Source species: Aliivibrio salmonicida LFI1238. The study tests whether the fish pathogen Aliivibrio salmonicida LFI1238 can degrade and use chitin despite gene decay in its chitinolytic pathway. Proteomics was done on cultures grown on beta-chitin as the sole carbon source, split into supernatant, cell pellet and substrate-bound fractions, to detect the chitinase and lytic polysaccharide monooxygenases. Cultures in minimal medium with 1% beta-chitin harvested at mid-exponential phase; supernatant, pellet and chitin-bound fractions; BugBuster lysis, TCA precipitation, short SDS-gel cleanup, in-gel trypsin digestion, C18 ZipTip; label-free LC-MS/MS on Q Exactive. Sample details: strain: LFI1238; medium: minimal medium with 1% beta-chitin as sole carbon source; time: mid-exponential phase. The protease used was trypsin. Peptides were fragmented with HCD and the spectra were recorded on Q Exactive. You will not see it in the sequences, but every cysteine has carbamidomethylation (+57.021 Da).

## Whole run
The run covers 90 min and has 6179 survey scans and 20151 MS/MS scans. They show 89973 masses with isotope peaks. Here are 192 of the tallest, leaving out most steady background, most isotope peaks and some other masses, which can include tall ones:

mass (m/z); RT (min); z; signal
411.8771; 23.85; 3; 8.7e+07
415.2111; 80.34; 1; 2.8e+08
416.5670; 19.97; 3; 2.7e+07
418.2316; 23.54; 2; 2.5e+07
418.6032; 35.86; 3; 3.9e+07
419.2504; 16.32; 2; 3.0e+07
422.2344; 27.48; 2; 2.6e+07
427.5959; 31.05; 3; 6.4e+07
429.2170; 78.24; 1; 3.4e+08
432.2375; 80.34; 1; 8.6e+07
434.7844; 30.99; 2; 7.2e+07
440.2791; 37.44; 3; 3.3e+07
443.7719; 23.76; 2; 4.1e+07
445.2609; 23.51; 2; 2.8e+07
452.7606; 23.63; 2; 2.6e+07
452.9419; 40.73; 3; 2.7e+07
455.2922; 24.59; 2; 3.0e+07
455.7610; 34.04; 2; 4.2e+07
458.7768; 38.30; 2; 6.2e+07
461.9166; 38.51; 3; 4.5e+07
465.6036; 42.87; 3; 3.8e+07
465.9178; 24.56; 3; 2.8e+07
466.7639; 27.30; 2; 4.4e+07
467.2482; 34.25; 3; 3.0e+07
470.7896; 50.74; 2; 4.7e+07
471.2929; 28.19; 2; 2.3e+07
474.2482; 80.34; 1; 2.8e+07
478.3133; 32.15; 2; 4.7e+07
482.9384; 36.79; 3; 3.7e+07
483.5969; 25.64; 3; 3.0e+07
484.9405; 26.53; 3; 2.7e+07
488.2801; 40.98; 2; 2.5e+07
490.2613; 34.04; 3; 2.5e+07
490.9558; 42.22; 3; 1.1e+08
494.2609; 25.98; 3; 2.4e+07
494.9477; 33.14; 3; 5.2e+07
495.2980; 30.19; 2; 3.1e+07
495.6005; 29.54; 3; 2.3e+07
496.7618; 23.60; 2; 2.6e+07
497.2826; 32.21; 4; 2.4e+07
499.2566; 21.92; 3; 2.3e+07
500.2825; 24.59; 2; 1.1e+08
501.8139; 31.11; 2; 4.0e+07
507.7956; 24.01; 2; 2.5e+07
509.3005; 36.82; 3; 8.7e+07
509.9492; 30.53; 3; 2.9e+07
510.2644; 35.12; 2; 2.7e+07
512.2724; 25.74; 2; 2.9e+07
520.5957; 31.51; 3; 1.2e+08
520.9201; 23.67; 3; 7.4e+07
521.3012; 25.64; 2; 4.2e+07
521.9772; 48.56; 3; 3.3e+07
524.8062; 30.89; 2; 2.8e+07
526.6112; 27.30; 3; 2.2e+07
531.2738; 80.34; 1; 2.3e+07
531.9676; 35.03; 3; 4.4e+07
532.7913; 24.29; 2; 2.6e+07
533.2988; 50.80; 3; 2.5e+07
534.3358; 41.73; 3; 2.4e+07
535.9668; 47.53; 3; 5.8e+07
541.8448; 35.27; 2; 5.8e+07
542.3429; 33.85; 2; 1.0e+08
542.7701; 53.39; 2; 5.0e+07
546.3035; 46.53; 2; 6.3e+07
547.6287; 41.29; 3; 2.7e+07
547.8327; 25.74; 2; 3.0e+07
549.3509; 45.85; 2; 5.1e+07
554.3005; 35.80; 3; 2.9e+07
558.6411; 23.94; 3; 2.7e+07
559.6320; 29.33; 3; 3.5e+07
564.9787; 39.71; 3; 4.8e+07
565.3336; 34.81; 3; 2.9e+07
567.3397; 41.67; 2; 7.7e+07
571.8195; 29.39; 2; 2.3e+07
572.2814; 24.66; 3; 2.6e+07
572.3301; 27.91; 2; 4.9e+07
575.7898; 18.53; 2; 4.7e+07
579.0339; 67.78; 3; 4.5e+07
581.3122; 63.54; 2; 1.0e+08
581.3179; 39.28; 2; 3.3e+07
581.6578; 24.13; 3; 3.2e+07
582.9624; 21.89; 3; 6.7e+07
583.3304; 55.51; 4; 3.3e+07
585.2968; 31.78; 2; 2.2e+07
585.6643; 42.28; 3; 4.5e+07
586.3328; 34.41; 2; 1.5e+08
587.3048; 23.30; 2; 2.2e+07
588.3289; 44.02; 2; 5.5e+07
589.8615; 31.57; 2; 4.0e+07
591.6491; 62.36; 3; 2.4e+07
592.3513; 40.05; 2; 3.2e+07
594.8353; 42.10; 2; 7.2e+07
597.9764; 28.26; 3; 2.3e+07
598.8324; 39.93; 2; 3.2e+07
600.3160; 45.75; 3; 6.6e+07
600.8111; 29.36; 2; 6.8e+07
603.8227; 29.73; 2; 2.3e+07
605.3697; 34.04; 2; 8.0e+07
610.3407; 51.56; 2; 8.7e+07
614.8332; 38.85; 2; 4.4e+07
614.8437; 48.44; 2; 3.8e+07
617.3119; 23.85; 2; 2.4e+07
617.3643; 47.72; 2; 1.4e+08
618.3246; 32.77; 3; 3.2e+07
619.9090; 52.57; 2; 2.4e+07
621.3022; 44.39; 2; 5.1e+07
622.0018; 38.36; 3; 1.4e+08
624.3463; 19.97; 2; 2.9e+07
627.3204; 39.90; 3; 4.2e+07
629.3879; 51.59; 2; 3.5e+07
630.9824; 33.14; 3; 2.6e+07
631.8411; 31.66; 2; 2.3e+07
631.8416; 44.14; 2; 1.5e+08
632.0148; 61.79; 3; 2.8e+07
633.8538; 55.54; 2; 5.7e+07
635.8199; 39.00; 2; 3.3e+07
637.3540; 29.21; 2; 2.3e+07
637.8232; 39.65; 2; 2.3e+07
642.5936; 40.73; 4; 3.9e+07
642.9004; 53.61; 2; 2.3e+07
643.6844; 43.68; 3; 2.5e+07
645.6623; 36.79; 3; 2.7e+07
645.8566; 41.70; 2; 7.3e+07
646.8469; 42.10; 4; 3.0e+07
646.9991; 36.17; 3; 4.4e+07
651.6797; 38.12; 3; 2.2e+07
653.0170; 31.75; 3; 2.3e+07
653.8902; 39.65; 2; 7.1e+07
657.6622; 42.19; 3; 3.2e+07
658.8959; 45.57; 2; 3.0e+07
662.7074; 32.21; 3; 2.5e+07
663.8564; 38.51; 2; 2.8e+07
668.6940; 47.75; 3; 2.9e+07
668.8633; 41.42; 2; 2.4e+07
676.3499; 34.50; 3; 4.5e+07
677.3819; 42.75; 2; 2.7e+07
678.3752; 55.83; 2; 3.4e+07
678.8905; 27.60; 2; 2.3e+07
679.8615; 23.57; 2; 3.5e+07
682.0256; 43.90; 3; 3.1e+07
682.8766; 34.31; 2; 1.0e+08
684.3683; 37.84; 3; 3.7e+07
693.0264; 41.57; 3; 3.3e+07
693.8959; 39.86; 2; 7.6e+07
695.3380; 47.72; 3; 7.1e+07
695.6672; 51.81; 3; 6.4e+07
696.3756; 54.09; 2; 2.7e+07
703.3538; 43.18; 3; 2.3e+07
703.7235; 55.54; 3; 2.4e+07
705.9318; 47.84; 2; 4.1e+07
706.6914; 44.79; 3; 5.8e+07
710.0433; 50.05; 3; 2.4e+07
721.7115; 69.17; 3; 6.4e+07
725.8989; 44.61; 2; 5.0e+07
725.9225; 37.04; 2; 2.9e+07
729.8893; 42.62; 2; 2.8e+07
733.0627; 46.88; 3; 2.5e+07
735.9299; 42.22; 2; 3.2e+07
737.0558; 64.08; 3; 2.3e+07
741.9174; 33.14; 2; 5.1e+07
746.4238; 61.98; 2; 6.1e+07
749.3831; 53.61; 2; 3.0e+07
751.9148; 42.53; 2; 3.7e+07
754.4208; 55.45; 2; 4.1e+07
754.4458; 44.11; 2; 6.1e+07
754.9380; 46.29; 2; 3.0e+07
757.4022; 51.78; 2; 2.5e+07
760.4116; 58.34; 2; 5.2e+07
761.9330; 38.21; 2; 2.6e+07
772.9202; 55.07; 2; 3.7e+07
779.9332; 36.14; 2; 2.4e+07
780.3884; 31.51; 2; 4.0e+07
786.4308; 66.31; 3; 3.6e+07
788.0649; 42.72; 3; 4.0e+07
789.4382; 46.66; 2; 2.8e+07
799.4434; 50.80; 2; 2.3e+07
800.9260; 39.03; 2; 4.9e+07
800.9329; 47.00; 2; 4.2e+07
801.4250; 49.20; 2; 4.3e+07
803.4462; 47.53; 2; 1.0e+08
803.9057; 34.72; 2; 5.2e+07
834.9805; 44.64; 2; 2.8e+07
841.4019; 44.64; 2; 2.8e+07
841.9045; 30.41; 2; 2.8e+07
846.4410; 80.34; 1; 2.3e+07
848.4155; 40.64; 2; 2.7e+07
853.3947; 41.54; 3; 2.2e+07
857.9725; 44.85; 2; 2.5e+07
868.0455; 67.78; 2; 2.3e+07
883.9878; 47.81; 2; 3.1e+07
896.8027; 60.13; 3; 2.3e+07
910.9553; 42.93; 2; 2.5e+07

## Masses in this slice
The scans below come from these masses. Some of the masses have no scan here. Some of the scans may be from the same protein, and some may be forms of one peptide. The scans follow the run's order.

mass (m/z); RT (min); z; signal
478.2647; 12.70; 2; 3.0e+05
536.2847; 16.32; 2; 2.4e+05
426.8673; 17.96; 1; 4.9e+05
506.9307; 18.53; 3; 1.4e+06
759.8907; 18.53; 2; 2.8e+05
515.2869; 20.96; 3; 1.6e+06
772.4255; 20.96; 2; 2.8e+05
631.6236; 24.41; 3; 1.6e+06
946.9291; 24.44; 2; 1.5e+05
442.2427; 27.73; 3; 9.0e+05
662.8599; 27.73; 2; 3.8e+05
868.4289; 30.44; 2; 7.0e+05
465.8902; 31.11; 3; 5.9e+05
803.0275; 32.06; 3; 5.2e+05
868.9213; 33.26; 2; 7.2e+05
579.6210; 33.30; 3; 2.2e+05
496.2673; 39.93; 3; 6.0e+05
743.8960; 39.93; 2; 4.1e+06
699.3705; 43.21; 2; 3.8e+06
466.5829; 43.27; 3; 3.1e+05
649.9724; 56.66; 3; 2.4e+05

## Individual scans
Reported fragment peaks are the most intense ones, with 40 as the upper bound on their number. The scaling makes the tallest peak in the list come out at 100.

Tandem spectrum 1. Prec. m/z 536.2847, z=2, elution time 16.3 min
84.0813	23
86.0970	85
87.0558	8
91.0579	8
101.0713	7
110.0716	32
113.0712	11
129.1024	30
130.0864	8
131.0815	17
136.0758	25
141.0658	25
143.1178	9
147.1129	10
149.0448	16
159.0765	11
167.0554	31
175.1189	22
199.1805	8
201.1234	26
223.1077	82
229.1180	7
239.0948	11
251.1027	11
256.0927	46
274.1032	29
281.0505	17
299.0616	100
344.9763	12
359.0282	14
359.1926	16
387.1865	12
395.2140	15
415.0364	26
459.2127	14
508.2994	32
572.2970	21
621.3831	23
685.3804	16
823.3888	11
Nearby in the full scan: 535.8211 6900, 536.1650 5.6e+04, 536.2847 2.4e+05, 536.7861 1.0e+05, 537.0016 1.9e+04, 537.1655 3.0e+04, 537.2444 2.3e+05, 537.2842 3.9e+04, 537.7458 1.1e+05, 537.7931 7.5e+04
Likeliest peptide: GTDIILHM(ox)R
Chance of being right: 0.99
Ion assignments:
mz,ion
175.1189,y(1)
459.2127,y(3)
572.2970,y(4)
685.3804,y(5)
159.0765,b(2)
274.1032,b(3)
387.1865,b(4)
395.2140,y(3)-CH4SO
508.2994,y(4)-CH4SO
621.3831,y(5)-CH4SO
141.0658,b(2)-H2O
256.0927,b(3)-H2O
131.0815,a(2)
359.1926,a(4)
86.0970,immonium L/I
110.0716,immonium H

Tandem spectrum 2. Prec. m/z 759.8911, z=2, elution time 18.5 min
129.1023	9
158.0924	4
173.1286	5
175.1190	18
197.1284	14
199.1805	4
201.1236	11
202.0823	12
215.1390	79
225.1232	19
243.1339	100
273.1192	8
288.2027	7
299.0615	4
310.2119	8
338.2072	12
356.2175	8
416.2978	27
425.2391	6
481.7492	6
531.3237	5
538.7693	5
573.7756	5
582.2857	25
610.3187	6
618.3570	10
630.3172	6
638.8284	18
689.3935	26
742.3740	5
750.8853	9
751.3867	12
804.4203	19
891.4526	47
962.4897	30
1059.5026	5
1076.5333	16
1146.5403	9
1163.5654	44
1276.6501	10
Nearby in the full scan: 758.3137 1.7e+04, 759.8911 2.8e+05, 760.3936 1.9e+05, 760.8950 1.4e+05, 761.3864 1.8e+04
Likeliest peptide: ELISNASDASDKLR
Chance of being right: 0.99
Ion assignments:
mz,ion
175.1190,y(1)
288.2027,y(2)
416.2978,y(3)
531.3237,y(4)
618.3570,y(5)
689.3935,y(6)
804.4203,y(7)
891.4526,y(8)
962.4897,y(9)
481.7492,y(9)^2
1076.5333,y(10)
538.7693,y(10)^2
1163.5654,y(11)
582.2857,y(11)^2
1276.6501,y(12)
638.8284,y(12)^2
243.1339,b(2)
356.2175,b(3)
158.0924,y(1)-NH3
1059.5026,y(10)-NH3
1146.5403,y(11)-NH3
573.7756,y(11)-NH3^2
630.3172,y(12)-NH3^2
225.1232,b(2)-H2O
338.2072,b(3)-H2O
425.2391,b(4)-H2O
610.3187,b(6)-H2O
215.1390,a(2)
750.8853,p-H2O^2
173.1286,int(IS-CO)
201.1236,int(IS)
202.0823,int(SN)
273.1192,int(SNA)
751.3867,p-H2O^2 iso1

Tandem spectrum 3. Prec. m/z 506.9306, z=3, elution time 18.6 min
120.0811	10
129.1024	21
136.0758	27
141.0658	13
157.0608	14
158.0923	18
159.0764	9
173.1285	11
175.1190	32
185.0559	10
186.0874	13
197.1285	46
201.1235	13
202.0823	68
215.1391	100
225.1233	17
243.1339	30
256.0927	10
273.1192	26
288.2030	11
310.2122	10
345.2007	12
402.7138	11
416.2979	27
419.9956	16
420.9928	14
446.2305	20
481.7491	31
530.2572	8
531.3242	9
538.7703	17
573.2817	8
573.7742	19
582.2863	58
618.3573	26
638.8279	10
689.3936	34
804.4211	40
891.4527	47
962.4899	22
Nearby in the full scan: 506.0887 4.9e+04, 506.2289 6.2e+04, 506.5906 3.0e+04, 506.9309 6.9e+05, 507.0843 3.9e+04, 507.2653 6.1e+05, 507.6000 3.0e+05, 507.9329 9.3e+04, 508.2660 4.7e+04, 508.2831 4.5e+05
The same neutral mass as scan 2, in a different charge state and at about the same time. Shared peaks include scan 2's y(6), y(7), y(8), y(9), y(9)^2, y(10)^2, y(11)^2 and y(12)^2.
Likeliest peptide: ELISNASDASDKLR
Chance of being right: 0.99
Ion assignments:
mz,ion
175.1190,y(1)
288.2030,y(2)
416.2979,y(3)
531.3242,y(4)
618.3573,y(5)
689.3936,y(6)
345.2007,y(6)^2
804.4211,y(7)
402.7138,y(7)^2
891.4527,y(8)
446.2305,y(8)^2
962.4899,y(9)
481.7491,y(9)^2
538.7703,y(10)^2
582.2863,y(11)^2
638.8279,y(12)^2
243.1339,b(2)
158.0923,y(1)-NH3
530.2572,y(10)-NH3^2
573.2817,y(11)-H2O^2
573.7742,y(11)-NH3^2
225.1233,b(2)-H2O
215.1391,a(2)
141.0658,int(AS-H2O)
159.0764,int(AS)
173.1285,int(IS-CO)
186.0874,int(NA)
201.1235,int(IS)
202.0823,int(SN)
273.1192,int(SNA)

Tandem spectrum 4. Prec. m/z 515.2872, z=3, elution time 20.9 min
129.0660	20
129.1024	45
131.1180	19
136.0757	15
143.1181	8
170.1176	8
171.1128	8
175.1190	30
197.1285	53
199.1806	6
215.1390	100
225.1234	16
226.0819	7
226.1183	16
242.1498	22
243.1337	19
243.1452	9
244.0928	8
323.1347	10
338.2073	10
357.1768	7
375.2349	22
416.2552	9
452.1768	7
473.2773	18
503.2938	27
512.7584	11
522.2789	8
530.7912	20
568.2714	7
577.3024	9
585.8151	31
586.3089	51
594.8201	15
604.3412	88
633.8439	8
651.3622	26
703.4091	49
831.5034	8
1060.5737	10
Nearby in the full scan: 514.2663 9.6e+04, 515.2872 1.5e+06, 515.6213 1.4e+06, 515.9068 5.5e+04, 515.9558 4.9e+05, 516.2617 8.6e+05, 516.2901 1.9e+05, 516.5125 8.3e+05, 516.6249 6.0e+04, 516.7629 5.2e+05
Likeliest peptide: EILQDNKVTQSLR
Chance of being right: 0.99
Ion assignments:
mz,ion
175.1190,y(1)
375.2349,y(3)
503.2938,y(4)
604.3412,y(5)
703.4091,y(6)
831.5034,y(7)
416.2552,y(7)^2
473.2773,y(8)^2
1060.5737,y(9)
530.7912,y(9)^2
594.8201,y(10)^2
651.3622,y(11)^2
243.1337,b(2)
243.1452,y(4)-H2O^2
522.2789,y(9)-NH3^2
585.8151,y(10)-H2O^2
586.3089,y(10)-NH3^2
225.1234,b(2)-H2O
338.2073,b(3)-H2O
215.1390,a(2)
242.1498,int(LQ)
244.0928,int(QD)
357.1768,int(LQD)

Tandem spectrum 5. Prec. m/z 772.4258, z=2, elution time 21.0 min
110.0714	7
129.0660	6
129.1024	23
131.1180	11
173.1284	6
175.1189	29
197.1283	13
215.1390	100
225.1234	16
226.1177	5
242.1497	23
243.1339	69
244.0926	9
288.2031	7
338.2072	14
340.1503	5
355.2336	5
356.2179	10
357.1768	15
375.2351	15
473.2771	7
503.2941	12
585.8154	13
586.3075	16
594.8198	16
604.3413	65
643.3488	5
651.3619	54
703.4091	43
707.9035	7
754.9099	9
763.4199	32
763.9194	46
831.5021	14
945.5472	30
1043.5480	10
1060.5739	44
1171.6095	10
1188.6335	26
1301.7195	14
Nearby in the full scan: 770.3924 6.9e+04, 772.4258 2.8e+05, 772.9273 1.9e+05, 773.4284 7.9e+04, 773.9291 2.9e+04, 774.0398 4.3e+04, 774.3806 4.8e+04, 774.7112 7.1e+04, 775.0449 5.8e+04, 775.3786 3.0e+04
Same neutral mass as scan 4, in a different charge state and at about the same time. Recurring here: scan 4's y(4), y(5), y(6), y(7), y(8)^2, y(9), y(10)^2 and y(11)^2.
Likeliest peptide: EILQDNKVTQSLR
Chance of being right: 0.99
Ion assignments:
mz,ion
175.1189,y(1)
288.2031,y(2)
375.2351,y(3)
503.2941,y(4)
604.3413,y(5)
703.4091,y(6)
831.5021,y(7)
945.5472,y(8)
473.2771,y(8)^2
1060.5739,y(9)
1188.6335,y(10)
594.8198,y(10)^2
1301.7195,y(11)
651.3619,y(11)^2
707.9035,y(12)^2
243.1339,b(2)
356.2179,b(3)
1043.5480,y(9)-NH3
1171.6095,y(10)-NH3
585.8154,y(10)-H2O^2
586.3075,y(10)-NH3^2
225.1234,b(2)-H2O
338.2072,b(3)-H2O
215.1390,a(2)
763.4199,p-H2O^2
763.9194,p-NH3^2
242.1497,int(LQ)
244.0926,int(QD)
355.2336,int(ILQ)
357.1768,int(LQD)

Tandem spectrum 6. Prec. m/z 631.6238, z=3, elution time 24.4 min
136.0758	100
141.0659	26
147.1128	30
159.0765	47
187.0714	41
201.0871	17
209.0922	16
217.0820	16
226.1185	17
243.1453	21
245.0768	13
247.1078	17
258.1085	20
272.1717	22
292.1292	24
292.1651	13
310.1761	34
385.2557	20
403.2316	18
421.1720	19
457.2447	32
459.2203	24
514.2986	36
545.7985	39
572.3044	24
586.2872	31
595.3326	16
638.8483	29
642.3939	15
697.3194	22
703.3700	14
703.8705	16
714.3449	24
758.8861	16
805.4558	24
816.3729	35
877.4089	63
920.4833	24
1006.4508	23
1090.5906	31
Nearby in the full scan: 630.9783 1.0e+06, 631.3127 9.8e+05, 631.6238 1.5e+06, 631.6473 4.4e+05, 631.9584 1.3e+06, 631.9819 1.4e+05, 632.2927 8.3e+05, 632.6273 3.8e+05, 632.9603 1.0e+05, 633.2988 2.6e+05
Likeliest peptide: NKSEIEDAEYQEFYK
Chance of being right: 0.99
Ion assignments:
mz,ion
147.1128,y(1)
310.1761,y(2)
457.2447,y(3)
586.2872,y(4)
714.3449,y(5)
877.4089,y(6)
1006.4508,y(7)
243.1453,b(2)
459.2203,b(4)
572.3044,b(5)
816.3729,b(7)
292.1651,y(2)-H2O
697.3194,y(5)-NH3
226.1185,b(2)-NH3
201.0871,int(AE)
217.0820,int(SE)
245.0768,int(ED)
258.1085,int(QE)
292.1292,int(YQ)
421.1720,int(EYQ)
136.0758,immonium Y
Probable co-eluting peptide: GEGNQESVGLDYKELPR (3+), giving b(2) 187.0714, y(2) 272.1717, y(3) 385.2557, y(4) 514.2986, y(5) 642.3939, y(6) 805.4558, y(7) 920.4833, y(9) 1090.5906

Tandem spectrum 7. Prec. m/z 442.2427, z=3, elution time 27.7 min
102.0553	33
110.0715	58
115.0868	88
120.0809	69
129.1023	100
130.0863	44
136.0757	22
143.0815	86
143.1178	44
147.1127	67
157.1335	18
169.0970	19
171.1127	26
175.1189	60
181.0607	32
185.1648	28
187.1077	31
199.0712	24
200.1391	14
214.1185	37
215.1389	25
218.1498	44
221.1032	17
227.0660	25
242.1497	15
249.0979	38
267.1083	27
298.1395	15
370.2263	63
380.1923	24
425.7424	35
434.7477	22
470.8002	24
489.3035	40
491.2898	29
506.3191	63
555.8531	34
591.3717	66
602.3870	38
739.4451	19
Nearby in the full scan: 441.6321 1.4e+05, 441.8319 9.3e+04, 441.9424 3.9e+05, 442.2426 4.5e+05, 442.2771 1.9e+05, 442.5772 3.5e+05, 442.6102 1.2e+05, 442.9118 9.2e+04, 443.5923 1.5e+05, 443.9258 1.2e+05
Likeliest peptide: EDVIEHLGTIAK
Chance of being right: 0.99
Ion assignments:
mz,ion
147.1127,y(1)
218.1498,y(2)
489.3035,y(5)
602.3870,y(6)
739.4451,y(7)
370.2263,y(7)^2
434.7477,y(8)^2
491.2898,y(9)^2
129.1023,y(1)-H2O
130.0863,y(1)-NH3
200.1391,y(2)-H2O
425.7424,y(8)-H2O^2
227.0660,b(2)-H2O
102.0553,a(1)
380.1923,int(IEH)
110.0715,immonium H

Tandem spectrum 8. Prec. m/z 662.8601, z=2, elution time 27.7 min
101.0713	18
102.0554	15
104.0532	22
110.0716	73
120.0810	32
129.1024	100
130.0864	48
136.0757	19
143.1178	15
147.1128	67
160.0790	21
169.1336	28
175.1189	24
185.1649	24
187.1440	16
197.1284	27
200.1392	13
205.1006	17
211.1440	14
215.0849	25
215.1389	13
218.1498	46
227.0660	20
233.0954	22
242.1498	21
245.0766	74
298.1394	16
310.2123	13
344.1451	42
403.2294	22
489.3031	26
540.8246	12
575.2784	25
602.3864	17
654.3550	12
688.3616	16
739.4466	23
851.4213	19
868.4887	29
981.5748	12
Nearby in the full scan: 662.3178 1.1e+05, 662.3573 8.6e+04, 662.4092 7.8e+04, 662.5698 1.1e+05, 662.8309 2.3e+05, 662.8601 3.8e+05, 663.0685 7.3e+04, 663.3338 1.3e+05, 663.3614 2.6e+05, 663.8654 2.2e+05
Same neutral mass as scan 7, at another charge and at about the same time. The peaks in common include that scan's y(1), y(2), y(5), y(6) and y(7).
Likeliest peptide: EDVIEHLGTIAK
Chance of being right: 0.99
Ion assignments:
mz,ion
147.1128,y(1)
218.1498,y(2)
489.3031,y(5)
602.3864,y(6)
739.4466,y(7)
868.4887,y(8)
981.5748,y(9)
540.8246,y(10)^2
245.0766,b(2)
344.1451,b(3)
129.1024,y(1)-H2O
130.0864,y(1)-NH3
200.1392,y(2)-H2O
227.0660,b(2)-H2O
102.0554,a(1)
187.1440,int(TI-CO)
197.1284,int(TI-H2O)
215.1389,int(TI)
110.0716,immonium H
Probable co-eluting peptide: MTIQYLGDAGQK (2+), giving b(2) 233.0954, y(4) 403.2294, y(6) 575.2784, y(7) 688.3616, y(8) 851.4213

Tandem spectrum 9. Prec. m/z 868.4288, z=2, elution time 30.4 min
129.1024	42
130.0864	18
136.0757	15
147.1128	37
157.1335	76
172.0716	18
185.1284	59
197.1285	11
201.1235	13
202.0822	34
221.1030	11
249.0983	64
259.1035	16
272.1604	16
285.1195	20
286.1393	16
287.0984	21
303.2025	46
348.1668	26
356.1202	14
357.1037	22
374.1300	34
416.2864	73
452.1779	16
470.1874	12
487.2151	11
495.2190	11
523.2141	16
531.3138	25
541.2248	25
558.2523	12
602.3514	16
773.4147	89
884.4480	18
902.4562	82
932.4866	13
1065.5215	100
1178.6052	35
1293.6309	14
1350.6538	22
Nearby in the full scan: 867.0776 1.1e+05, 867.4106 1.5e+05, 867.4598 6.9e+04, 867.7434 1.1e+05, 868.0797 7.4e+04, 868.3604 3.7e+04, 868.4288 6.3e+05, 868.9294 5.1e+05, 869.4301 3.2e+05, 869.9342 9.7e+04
Likeliest peptide: ALSNGDLYEGNADLGVK
Chance of being right: 0.99
Ion assignments:
mz,ion
147.1128,y(1)
303.2025,y(3)
416.2864,y(4)
531.3138,y(5)
602.3514,y(6)
773.4147,y(8)
902.4562,y(9)
1065.5215,y(10)
1178.6052,y(11)
1293.6309,y(12)
1350.6538,y(13)
185.1284,b(2)
272.1604,b(3)
558.2523,b(6)
129.1024,y(1)-H2O
130.0864,y(1)-NH3
884.4480,y(9)-H2O
541.2248,b(6)-NH3
157.1335,a(2)
172.0716,int(NG)
201.1235,int(LS)
202.0822,int(SN)
259.1035,int(SNG)
286.1393,int(GDL)
287.0984,int(NGD)
374.1300,int(SNGD)
136.0757,immonium Y

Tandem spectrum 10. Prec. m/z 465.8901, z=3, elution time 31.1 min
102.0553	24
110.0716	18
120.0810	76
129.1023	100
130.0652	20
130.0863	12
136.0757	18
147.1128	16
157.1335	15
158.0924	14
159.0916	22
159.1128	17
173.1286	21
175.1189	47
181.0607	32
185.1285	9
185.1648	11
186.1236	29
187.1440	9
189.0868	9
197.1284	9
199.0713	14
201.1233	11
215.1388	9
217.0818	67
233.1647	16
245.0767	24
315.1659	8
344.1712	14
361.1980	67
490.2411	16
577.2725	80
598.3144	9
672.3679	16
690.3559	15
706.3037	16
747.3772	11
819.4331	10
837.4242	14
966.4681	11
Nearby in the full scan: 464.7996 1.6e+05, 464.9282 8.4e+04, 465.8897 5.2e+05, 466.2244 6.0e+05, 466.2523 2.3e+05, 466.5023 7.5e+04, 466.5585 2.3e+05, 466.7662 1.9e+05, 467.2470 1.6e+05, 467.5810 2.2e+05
Likeliest peptide: DEGKEFLSEWR
Chance of being right: 0.99
Ion assignments:
mz,ion
175.1189,y(1)
361.1980,y(2)
490.2411,y(3)
577.2725,y(4)
690.3559,y(5)
837.4242,y(6)
966.4681,y(7)
245.0767,b(2)
706.3037,b(6)
158.0924,y(1)-NH3
344.1712,y(2)-NH3
217.0818,a(2)
173.1286,int(LS-CO)
186.1236,int(GK)
201.1233,int(LS)
315.1659,int(EGK)
102.0553,immonium E
120.0810,immonium F
159.0916,immonium W

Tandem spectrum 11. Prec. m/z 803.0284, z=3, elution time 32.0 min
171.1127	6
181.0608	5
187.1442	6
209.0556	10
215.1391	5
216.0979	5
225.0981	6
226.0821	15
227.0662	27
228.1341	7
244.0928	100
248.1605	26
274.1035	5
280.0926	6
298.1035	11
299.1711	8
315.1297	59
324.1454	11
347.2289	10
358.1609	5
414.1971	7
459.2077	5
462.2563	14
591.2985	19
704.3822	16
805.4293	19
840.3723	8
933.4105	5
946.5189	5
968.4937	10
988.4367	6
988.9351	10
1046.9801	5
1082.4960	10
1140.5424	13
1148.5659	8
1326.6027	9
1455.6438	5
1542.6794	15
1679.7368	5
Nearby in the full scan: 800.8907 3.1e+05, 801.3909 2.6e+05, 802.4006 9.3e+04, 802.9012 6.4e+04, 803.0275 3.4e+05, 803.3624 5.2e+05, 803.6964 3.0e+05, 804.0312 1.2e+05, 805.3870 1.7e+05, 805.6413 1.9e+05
Likeliest peptide: DQAVQWHSEGEGDYTIEDVTK
Chance of being right: 0.99
Ion assignments:
mz,ion
248.1605,y(2)
347.2289,y(3)
462.2563,y(4)
591.2985,y(5)
704.3822,y(6)
805.4293,y(7)
968.4937,y(8)
1140.5424,y(10)
1326.6027,y(12)
1455.6438,y(13)
1542.6794,y(14)
1679.7368,y(15)
840.3723,y(15)^2
933.4105,y(16)^2
1046.9801,y(18)^2
1082.4960,y(19)^2
244.0928,b(2)
315.1297,b(3)
414.1971,b(4)
988.4367,y(17)-H2O^2
988.9351,y(17)-NH3^2
226.0821,b(2)-H2O
227.0662,b(2)-NH3
298.1035,b(3)-NH3
216.0979,a(2)
171.1127,int(AV)
187.1442,int(TI-CO)
215.1391,int(TI)
225.0981,int(HS)
228.1341,int(VQ)
274.1035,int(SEG)
299.1711,int(QAV)
324.1454,int(WH)
358.1609,int(IED)
459.2077,int(TIED)

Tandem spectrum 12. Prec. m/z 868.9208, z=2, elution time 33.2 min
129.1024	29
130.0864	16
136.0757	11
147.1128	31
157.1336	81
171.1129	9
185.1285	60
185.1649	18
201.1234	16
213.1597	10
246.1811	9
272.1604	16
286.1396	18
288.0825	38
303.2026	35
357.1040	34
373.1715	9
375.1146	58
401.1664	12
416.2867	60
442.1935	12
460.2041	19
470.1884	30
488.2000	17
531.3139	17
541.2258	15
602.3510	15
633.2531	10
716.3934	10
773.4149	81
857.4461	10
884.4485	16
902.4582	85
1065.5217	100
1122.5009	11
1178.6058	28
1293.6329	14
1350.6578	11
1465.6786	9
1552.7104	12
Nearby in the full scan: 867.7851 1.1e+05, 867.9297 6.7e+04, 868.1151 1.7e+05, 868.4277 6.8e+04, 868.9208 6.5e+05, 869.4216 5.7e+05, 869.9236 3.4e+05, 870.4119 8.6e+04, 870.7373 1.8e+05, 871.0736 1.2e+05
Compared with scan 9, this peptide measures about 0.98 Da heavier. Recurring here: scan 9's y(5), y(6), y(8), y(9), y(10), y(11), y(12) and y(13).
Likeliest peptide: ALSN(deam)GDLYEGNADLGVK
Chance of being right: 0.99
Ion assignments:
mz,ion
147.1128,y(1)
246.1811,y(2)
303.2026,y(3)
416.2867,y(4)
531.3139,y(5)
602.3510,y(6)
716.3934,y(7)
773.4149,y(8)
902.4582,y(9)
1065.5217,y(10)
1178.6058,y(11)
1293.6329,y(12)
1350.6578,y(13)
1465.6786,y(14)
1552.7104,y(15)
185.1285,b(2)
272.1604,b(3)
129.1024,y(1)-H2O
130.0864,y(1)-NH3
884.4485,y(9)-H2O
541.2258,b(6)-H2O
157.1336,a(2)
171.1129,int(LG)
201.1234,int(LS)
286.1396,int(GDL)
288.0825,int(N(deam)GD)
373.1715,int(LSN(deam)G)
375.1146,int(SN(deam)GD)
401.1664,int(N(deam)GDL)
136.0757,immonium Y

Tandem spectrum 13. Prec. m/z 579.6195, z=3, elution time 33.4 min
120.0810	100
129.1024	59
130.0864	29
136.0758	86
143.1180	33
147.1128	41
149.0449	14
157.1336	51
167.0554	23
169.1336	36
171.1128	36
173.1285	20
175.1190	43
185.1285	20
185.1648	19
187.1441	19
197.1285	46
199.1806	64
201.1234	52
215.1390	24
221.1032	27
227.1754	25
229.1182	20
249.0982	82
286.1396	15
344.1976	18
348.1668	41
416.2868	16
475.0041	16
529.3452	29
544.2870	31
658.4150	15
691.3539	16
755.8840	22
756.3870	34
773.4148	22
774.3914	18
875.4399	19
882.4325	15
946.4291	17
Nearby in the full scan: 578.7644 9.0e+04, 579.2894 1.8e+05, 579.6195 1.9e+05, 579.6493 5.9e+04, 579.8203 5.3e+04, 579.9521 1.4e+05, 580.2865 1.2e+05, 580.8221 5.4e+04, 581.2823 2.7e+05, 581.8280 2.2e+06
The same neutral mass as scan 12, at another charge and at about the same time. Recurring here: scan 12's b(2), y(1), y(4) and y(8).
Likeliest peptide: ALSN(deam)GDLYEGNADLGVK
Chance of being right: 0.60
Other possibilities: ALSNGDLYEGNADLGVK as its M+1 isotope (0.10)
Ion assignments, assuming the first:
mz,ion
147.1128,y(1)
416.2868,y(4)
773.4148,y(8)
185.1285,b(2)
129.1024,y(1)-H2O
130.0864,y(1)-NH3
756.3870,y(8)-NH3
946.4291,b(9)-H2O
157.1336,a(2)
286.1396,int(GDL)
136.0758,immonium Y

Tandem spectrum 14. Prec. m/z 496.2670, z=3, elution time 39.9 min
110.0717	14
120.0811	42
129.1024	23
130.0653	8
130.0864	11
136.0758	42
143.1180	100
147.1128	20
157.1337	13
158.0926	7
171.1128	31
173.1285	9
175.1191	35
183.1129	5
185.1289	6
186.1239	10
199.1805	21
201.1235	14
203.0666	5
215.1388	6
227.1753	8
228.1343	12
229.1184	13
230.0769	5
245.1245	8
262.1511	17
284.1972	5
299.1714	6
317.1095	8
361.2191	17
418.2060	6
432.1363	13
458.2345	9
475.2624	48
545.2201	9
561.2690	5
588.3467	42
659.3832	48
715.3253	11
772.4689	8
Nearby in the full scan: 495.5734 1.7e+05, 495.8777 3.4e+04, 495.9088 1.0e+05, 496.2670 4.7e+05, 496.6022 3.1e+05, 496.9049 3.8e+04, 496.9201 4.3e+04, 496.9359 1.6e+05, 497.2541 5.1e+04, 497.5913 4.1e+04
Likeliest peptide: GLIDSNDLALNVSR
Chance of being right: 0.99
Ion assignments:
mz,ion
175.1191,y(1)
262.1511,y(2)
361.2191,y(3)
475.2624,y(4)
588.3467,y(5)
659.3832,y(6)
772.4689,y(7)
171.1128,b(2)
284.1972,b(3)
715.3253,b(7)
158.0926,y(1)-NH3
245.1245,y(2)-NH3
458.2345,y(4)-NH3
143.1180,a(2)
157.1337,int(LA-CO)
185.1289,int(LA)
199.1805,int(LI-CO)
201.1235,int(ID-CO)
203.0666,int(DS)
227.1753,int(LI)
228.1343,int(LN)
229.1184,int(ID)
230.0769,int(ND)
299.1714,int(ALN)
317.1095,int(DSN)
432.1363,int(DSND)

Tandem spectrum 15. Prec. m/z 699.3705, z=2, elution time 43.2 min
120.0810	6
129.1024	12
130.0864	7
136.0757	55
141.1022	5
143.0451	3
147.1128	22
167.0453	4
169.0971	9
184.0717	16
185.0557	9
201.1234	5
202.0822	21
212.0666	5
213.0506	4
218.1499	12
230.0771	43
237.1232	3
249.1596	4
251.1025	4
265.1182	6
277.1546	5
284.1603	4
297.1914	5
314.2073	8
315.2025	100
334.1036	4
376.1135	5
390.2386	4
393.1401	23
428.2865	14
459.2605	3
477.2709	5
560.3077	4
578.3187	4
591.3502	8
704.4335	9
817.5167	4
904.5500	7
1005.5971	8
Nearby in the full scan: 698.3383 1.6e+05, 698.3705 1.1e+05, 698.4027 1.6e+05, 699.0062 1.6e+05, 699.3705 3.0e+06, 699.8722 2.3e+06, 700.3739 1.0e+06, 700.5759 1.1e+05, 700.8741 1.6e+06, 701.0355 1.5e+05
Likeliest peptide: NDYTSLLYIPAK
Chance of being right: 0.99
Ion assignments:
mz,ion
147.1128,y(1)
218.1499,y(2)
315.2025,y(3)
428.2865,y(4)
591.3502,y(5)
704.4335,y(6)
817.5167,y(7)
904.5500,y(8)
1005.5971,y(9)
230.0771,b(2)
393.1401,b(3)
129.1024,y(1)-H2O
130.0864,y(1)-NH3
201.1234,y(2)-NH3
297.1914,y(3)-H2O
212.0666,b(2)-H2O
213.0506,b(2)-NH3
376.1135,b(3)-NH3
202.0822,a(2)
141.1022,int(PA-CO)
169.0971,int(PA)
237.1232,int(YT-CO)
249.1596,int(LY-CO)
265.1182,int(YT)
277.1546,int(LY)
314.2073,int(SLL)
390.2386,int(LLY)
477.2709,int(SLLY)
136.0757,immonium Y

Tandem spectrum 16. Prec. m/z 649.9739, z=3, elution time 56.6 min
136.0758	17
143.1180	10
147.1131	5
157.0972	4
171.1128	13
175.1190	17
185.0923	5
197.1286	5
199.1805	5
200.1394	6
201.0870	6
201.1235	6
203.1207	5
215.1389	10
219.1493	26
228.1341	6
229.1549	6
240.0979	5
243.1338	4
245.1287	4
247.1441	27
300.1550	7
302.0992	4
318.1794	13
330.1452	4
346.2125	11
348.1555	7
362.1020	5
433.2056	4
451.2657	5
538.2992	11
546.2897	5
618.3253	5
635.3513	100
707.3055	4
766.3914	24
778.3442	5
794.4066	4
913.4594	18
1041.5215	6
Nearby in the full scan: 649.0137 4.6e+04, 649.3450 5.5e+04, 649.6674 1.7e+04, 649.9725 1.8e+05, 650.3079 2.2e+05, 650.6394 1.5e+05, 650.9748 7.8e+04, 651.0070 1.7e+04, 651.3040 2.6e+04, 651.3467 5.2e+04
Likeliest peptide: VFVMDDAEQFMPSYLR
Chance of being right: 0.99
Ion assignments:
mz,ion
175.1190,y(1)
451.2657,y(3)
538.2992,y(4)
635.3513,y(5)
318.1794,y(5)^2
766.3914,y(6)
913.4594,y(7)
1041.5215,y(8)
247.1441,b(2)
346.2125,b(3)
707.3055,b(6)
778.3442,b(7)
618.3253,y(5)-NH3
219.1493,a(2)
157.0972,int(PS-CO)
185.0923,int(PS)
201.0870,int(AE)
302.0992,int(DDA)
330.1452,int(PSY-H2O)
348.1555,int(PSY)
362.1020,int(MDD)
136.0758,immonium Y

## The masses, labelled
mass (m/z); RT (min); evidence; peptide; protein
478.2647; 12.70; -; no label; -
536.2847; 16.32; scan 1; GTDIILHM(ox)R; htpG
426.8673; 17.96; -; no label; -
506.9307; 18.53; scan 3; ELISNASDASDKLR; htpG
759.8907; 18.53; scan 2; ELISNASDASDKLR; htpG
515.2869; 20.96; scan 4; EILQDNKVTQSLR; htpG
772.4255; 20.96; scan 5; EILQDNKVTQSLR; htpG
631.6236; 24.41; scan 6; NKSEIEDAEYQEFYK; htpG
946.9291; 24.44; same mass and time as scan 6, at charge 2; NKSEIEDAEYQEFYK; htpG
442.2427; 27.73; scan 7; EDVIEHLGTIAK; htpG
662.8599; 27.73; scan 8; EDVIEHLGTIAK; htpG
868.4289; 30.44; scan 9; ALSNGDLYEGNADLGVK; htpG
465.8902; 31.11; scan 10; DEGKEFLSEWR; htpG
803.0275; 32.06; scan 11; DQAVQWHSEGEGDYTIEDVTK; htpG
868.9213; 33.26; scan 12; ALSN(deam)GDLYEGNADLGVK; htpG
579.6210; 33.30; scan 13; ALSN(deam)GDLYEGNADLGVK (uncertain); htpG, if the peptide is right
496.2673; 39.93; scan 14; GLIDSNDLALNVSR; htpG
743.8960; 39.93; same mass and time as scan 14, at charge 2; GLIDSNDLALNVSR; htpG
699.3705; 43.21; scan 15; NDYTSLLYIPAK; htpG
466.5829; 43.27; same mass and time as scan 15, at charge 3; NDYTSLLYIPAK; htpG
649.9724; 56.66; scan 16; VFVMDDAEQFMPSYLR; htpG

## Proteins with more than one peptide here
- Scans 1, 2, 3, 4, 5, 6, 7, 8, 9, 10, 11, 12, 14, 15 and 16: 11 peptides of Chaperone protein HtpG (htpG, B6EHJ9). These scans cover residues 39-52, 55-71, 93-104, 154-174, 178-197, 244-258, 279-290, 311-326 and 330-356 of its 632 residues. Scan 13 may belong here too.